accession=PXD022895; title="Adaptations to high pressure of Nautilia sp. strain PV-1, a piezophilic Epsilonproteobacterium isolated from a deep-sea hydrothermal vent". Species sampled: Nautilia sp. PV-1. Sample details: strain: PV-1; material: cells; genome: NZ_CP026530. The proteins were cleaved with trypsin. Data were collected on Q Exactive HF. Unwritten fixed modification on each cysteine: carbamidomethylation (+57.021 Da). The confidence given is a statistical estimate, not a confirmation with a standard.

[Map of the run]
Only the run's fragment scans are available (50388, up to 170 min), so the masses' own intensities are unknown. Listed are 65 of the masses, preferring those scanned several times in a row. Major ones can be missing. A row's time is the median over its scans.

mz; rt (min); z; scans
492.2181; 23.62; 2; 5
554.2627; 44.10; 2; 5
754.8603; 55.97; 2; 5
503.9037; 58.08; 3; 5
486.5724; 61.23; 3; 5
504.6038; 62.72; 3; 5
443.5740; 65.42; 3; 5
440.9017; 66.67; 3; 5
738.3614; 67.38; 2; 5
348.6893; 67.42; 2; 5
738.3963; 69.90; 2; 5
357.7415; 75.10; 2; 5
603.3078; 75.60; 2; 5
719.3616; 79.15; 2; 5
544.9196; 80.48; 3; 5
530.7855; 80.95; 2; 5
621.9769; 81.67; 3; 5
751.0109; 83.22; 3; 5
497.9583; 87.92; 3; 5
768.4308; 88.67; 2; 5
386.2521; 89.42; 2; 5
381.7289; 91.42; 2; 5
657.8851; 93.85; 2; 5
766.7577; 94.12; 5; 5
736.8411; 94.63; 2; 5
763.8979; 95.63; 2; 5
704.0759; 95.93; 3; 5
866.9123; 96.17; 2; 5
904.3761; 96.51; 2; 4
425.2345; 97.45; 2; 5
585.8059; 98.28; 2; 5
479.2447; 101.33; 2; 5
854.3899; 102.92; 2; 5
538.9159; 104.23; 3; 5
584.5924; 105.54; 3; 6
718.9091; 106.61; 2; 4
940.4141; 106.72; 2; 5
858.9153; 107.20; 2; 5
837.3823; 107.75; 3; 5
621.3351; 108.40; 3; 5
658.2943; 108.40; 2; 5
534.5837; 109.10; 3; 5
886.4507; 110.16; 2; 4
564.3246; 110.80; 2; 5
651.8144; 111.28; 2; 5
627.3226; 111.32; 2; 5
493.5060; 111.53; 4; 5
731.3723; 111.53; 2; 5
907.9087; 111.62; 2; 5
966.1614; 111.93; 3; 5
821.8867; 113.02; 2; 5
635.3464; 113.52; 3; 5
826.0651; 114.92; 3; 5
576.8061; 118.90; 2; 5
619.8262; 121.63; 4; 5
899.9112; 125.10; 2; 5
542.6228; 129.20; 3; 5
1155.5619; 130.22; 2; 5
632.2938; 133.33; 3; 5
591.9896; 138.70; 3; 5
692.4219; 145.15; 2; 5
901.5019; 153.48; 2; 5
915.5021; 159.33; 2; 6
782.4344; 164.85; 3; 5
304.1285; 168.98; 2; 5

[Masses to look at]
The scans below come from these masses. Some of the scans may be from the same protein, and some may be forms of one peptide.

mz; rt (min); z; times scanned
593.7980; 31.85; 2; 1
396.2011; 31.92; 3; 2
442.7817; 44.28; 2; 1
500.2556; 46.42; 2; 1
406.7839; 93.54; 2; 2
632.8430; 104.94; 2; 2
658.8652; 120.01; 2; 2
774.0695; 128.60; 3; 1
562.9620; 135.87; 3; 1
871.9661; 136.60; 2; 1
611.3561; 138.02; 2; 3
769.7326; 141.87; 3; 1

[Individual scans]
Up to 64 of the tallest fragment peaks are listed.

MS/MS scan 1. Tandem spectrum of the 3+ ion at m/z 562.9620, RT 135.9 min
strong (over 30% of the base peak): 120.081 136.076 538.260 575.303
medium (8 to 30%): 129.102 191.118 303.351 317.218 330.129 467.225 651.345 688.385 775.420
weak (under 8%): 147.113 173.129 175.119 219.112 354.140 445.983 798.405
Rank 1: DTHLALFNSIEEAVK (99%)
From: nicotinate-nucleotide diphosphorylase (carboxylating) (nadC, B9L7L6, Nautilia profundicola)
Identified fragments: 147.113 y1 | 317.218 y3 | 575.303 y5 | 688.385 y6 | 775.420 y7 | 354.140 b3 | 467.225 b4 | 538.260 b5 | 651.345 b6 | 129.102 y1-18 | 330.129 internal-EEA | 120.081 F immonium

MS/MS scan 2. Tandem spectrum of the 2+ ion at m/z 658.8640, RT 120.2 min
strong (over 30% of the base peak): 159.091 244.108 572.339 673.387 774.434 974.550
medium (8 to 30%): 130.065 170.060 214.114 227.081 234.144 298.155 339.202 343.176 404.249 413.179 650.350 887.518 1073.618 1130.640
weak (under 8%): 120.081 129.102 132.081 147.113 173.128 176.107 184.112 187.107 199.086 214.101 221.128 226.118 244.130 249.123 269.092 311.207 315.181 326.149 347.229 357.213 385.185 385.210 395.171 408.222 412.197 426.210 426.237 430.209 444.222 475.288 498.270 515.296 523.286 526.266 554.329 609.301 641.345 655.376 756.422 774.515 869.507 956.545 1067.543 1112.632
Rank 1: WGISVTTPAGLSK (99%)
From: Membrane protein (NAMH_1258, B9L5L3, Nautilia profundicola)
Identified fragments: 147.113 y1 | 234.144 y2 | 347.229 y3 | 404.249 y4 | 475.288 y5 | 572.339 y6 | 673.387 y7 | 774.434 y8 | 1073.618 y11 | 1130.640 y12 | 244.108 b2 | 444.222 b4 | 129.102 y1-18 | 554.329 y6-18 | 655.376 y7-18 | 756.422 y8-18 | 1112.632 y12-18 | 426.210 b4-18 | 650.350 prec-17^2+ | 187.107 internal-SV | 226.118 internal-PAG | 339.202 internal-PAGL | 357.213 internal-GISV | 426.237 internal-PAGLS | 159.091 W immonium

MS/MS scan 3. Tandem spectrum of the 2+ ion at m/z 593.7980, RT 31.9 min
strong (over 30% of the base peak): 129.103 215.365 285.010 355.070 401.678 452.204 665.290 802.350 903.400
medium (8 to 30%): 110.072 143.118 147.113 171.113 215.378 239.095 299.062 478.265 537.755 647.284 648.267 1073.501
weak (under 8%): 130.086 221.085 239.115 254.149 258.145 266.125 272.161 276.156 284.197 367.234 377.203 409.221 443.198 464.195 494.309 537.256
Rank 1: IGLTHQCTEK (99%)
From: Membrane protein (NAMH_1258, B9L5L3, Nautilia profundicola)
Identified fragments: 147.113 y1 | 276.156 y2 | 377.203 y3 | 665.290 y5 | 802.350 y6 | 401.678 y6^2+ | 903.400 y7 | 452.204 y7^2+ | 1073.501 y9 | 537.256 y9^2+ | 171.113 b2 | 284.197 b3 | 129.103 y1-18 | 130.086 y1-17 | 258.145 y2-18 | 647.284 y5-18 | 648.267 y5-17 | 443.198 y7-18^2+ | 367.234 b4-18 | 143.118 a2 | 239.115 internal-TH | 254.149 internal-GLT-18 | 266.125 internal-HQ | 272.161 internal-GLT | 409.221 internal-GLTH | 110.072 H immonium

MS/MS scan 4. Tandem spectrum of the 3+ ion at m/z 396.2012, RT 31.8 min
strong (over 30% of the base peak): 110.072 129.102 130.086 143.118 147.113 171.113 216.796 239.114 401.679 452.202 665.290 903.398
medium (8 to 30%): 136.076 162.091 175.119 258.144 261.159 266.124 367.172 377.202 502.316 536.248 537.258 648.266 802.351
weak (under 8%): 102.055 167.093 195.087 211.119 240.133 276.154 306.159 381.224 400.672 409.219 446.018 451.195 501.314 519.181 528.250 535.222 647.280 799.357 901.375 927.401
Same neutral mass as scan 3, in a different charge state and at about the same time. Recurring here: that scan's y2, y3, y5, y6, y6^2+, y7, y7^2+ and y9^2+.
Rank 1: IGLTHQCTEK (99%)
From: Membrane protein (NAMH_1258, B9L5L3, Nautilia profundicola)
Identified fragments: 147.113 y1 | 276.154 y2 | 377.202 y3 | 665.290 y5 | 802.351 y6 | 401.679 y6^2+ | 903.398 y7 | 452.202 y7^2+ | 537.258 y9^2+ | 171.113 b2 | 129.102 y1-18 | 130.086 y1-17 | 258.144 y2-18 | 647.280 y5-18 | 648.266 y5-17 | 528.250 y9-18^2+ | 143.118 a2 | 211.119 internal-TH-28 | 239.114 internal-TH | 266.124 internal-HQ | 367.172 internal-THQ | 409.219 internal-GLTH | 102.055 E immonium | 110.072 H immonium

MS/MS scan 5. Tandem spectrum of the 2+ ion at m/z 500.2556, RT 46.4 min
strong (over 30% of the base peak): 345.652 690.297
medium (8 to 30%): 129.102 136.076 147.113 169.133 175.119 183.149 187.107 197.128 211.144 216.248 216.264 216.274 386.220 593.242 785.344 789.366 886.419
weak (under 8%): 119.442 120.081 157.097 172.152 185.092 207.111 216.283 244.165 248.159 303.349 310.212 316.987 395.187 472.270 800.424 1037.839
Rank 1: IPVPSCGNR (99%)
From: Pilin (NAMH_1367, B9L5X2, Nautilia profundicola)
Identified fragments: 175.119 y1 | 593.242 y5 | 690.297 y6 | 345.652 y6^2+ | 789.366 y7 | 395.187 y7^2+ | 886.419 y8 | 211.144 b2 | 310.212 b3 | 183.149 a2 | 157.097 internal-PS-28 | 169.133 internal-PV-28 | 185.092 internal-PS | 197.128 internal-PV

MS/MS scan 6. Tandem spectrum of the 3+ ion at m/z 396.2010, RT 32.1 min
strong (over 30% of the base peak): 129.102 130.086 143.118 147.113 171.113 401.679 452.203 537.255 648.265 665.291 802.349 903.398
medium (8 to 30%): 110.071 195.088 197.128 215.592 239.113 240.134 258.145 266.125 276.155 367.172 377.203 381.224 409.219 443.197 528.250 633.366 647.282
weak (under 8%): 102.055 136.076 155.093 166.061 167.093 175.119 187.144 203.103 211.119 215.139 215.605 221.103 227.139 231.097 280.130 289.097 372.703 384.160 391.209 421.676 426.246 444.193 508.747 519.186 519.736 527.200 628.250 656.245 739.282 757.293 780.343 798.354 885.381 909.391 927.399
The same neutral mass as scan 3, in a different charge state and at about the same time. Recurring here: scan 3's y2, y3, y5, y6, y6^2+, y7, y7^2+ and y9^2+.
Rank 1: IGLTHQCTEK (99%)
From: Membrane protein (NAMH_1258, B9L5L3, Nautilia profundicola)
Identified fragments: 147.113 y1 | 276.155 y2 | 377.203 y3 | 665.291 y5 | 802.349 y6 | 401.679 y6^2+ | 903.398 y7 | 452.203 y7^2+ | 508.747 y8^2+ | 537.255 y9^2+ | 171.113 b2 | 129.102 y1-18 | 130.086 y1-17 | 258.145 y2-18 | 647.282 y5-18 | 648.265 y5-17 | 885.381 y7-18 | 443.197 y7-18^2+ | 528.250 y9-18^2+ | 143.118 a2 | 187.144 internal-LT-28 | 197.128 internal-LT-18 | 203.103 internal-TE-28 | 211.119 internal-TH-28 | 215.139 internal-LT | 221.103 internal-TH-18 | 231.097 internal-TE | 239.113 internal-TH | 266.125 internal-HQ | 289.097 internal-QC | 367.172 internal-THQ | 409.219 internal-GLTH | 519.186 internal-QCTE | 527.200 internal-THQC | 102.055 E immonium | 110.071 H immonium

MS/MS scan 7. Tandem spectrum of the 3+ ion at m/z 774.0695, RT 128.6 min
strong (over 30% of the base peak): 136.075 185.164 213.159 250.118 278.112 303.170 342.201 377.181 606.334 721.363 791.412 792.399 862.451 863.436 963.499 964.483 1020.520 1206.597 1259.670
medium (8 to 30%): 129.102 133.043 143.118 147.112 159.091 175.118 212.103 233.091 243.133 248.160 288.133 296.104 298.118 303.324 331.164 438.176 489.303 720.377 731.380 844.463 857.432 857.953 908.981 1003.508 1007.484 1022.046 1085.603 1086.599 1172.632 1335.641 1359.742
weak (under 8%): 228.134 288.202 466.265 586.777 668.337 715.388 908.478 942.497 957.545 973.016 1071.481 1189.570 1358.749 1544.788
Rank 1: NYVQTGIDAVSSGAIIHQATFK (99%)
From: nicotinate-nucleotide diphosphorylase (carboxylating) (nadC, B9L7L6, Nautilia profundicola)
Identified fragments: 147.112 y1 | 466.265 y4 | 731.380 y6 | 844.463 y7 | 957.545 y8 | 1085.603 y10 | 1172.632 y11 | 1259.670 y12 | 1358.749 y13 | 715.388 y14^2+ | 1544.788 y15 | 857.953 y17^2+ | 908.478 y18^2+ | 1022.046 y20^2+ | 278.112 b2 | 377.181 b3 | 963.499 b19^2+ | 129.102 y1-18 | 250.118 a2 | 136.075 Y immonium | 908.981 y18^2+ isotope | 1086.599 y10 isotope

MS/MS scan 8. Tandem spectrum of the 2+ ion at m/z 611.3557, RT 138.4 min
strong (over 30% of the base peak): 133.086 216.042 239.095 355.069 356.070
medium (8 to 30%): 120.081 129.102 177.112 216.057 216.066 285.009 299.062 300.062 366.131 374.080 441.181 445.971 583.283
Rank 1: no peptide assigned

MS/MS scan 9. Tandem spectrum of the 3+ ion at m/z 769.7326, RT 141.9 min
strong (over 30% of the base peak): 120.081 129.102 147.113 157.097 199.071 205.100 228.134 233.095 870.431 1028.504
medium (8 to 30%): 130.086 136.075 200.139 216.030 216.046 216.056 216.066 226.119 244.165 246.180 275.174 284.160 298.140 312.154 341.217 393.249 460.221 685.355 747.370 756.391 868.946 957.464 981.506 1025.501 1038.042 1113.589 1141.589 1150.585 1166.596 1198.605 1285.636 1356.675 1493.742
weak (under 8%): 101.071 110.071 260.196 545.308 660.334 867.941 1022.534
Rank 1: TMLNILQHASGIASNAYEFVK (99%)
From: nicotinate-nucleotide diphosphorylase (carboxylating) (nadC, B9L7L6, Nautilia profundicola)
Identified fragments: 147.113 y1 | 246.180 y2 | 393.249 y3 | 685.355 y5 | 756.391 y6 | 870.431 y7 | 957.464 y8 | 1028.504 y9 | 1141.589 y10 | 1198.605 y11 | 1285.636 y12 | 1356.675 y13 | 1493.742 y14 | 747.370 y14^2+ | 867.941 y16^2+ | 981.506 y18^2+ | 1038.042 y19^2+ | 233.095 b2 | 460.221 b4 | 1022.534 b9 | 1166.596 b11 | 129.102 y1-18 | 130.086 y1-17 | 205.100 a2 | 200.139 internal-LN-28 | 228.134 internal-LN | 341.217 internal-LNI | 101.071 Q immonium | 110.071 H immonium | 120.081 F immonium | 136.075 Y immonium

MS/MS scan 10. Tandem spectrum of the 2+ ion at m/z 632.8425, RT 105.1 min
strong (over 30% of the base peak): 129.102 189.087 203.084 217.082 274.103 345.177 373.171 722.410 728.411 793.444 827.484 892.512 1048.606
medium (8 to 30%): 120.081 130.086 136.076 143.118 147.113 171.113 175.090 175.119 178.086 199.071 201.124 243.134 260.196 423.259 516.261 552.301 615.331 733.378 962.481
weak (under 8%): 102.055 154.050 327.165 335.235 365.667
Rank 1: [Acetyl]-SSGVVAGIEYIK (80%)
From: nicotinate-nucleotide diphosphorylase (carboxylating) (nadC, B9L7L6, Nautilia profundicola), if the peptide is right
Identified fragments: 147.113 y1 | 260.196 y2 | 423.259 y3 | 552.301 y4 | 722.410 y6 | 793.444 y7 | 892.512 y8 | 1048.606 y10 | 217.082 b2 | 274.103 b3 | 373.171 b4 | 129.102 y1-18 | 130.086 y1-17 | 199.071 b2-18 | 102.055 a1 | 189.087 a2 | 345.177 a4 | 143.118 internal-VA-28 | 171.113 internal-VA | 243.134 internal-IE | 136.076 Y immonium

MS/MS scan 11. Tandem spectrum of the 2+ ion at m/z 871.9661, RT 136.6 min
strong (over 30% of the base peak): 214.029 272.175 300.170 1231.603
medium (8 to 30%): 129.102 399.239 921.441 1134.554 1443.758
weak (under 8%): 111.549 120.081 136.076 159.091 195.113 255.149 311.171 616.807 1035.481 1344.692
Rank 1: WIVLPVNPSAEQFSR (90%)
From: 6-carboxy-5,6,7,8-tetrahydropterin synthase (NAMH_0410, B9L875, Nautilia profundicola)
Identified fragments: 921.441 y8 | 1035.481 y9 | 1134.554 y10 | 1231.603 y11 | 1344.692 y12 | 1443.758 y13 | 300.170 b2 | 399.239 b3 | 272.175 a2 | 311.171 internal-PVN | 120.081 F immonium | 159.091 W immonium

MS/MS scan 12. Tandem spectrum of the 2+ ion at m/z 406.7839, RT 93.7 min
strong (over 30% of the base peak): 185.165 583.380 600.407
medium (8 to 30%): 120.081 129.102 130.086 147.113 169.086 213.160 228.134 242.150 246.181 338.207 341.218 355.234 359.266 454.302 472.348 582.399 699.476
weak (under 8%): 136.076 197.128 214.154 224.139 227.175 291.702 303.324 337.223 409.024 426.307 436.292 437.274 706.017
Rank 1: ILNILVK (99%)
From: Diguanylate cyclase/phosphodiesterase (NAMH_1437, B9L641, Nautilia profundicola)
Identified fragments: 147.113 y1 | 246.181 y2 | 359.266 y3 | 472.348 y4 | 699.476 y6 | 227.175 b2 | 341.218 b3 | 454.302 b4 | 129.102 y1-18 | 130.086 y1-17 | 436.292 b4-18 | 437.274 b4-17 | 426.307 a4

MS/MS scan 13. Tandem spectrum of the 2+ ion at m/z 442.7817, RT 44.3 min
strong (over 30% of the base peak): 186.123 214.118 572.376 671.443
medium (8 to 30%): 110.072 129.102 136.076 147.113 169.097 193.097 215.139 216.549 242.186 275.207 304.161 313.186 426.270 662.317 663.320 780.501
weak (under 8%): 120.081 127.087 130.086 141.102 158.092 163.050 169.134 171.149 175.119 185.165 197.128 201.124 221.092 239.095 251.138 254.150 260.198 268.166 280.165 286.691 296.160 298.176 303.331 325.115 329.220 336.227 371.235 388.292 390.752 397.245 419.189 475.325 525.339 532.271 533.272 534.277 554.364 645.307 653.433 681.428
Rank 1: unassigned

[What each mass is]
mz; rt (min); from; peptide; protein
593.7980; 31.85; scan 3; IGLTHQCTEK; Membrane protein (B9L5L3)
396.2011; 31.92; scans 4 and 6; IGLTHQCTEK; Membrane protein (B9L5L3)
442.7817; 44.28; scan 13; unknown; -
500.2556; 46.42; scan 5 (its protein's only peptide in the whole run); IPVPSCGNR; Pilin (B9L5X2) (rests on one peptide)
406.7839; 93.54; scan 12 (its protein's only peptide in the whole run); ILNILVK; Diguanylate cyclase/phosphodiesterase (B9L641) (rests on one peptide)
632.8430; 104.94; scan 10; [Acetyl]-SSGVVAGIEYIK (uncertain); nadC, if the peptide is right
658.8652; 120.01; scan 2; WGISVTTPAGLSK; Membrane protein (B9L5L3)
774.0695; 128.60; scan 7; NYVQTGIDAVSSGAIIHQATFK; nadC
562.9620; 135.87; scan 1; DTHLALFNSIEEAVK; nadC
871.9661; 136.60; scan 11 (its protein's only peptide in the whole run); WIVLPVNPSAEQFSR; 6-carboxy-5,6,7,8-tetrahydropterin synthase (B9L875) (rests on one peptide)
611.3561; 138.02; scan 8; unknown; -
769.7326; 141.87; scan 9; TMLNILQHASGIASNAYEFVK; nadC

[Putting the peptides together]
- Scans 1, 7 and 9: 3 peptides of nicotinate-nucleotide diphosphorylase (carboxylating) (nadC, B9L7L6, Nautilia profundicola). These scans cover residues 92-112, 158-172 and 244-265 of its 272 residues. Scan 10 may belong here too.
- Scans 2, 3, 4 and 6: 2 peptides of Membrane protein (NAMH_1258, B9L5L3, Nautilia profundicola). These scans cover residues 108-120 and 308-317 of its 402 residues.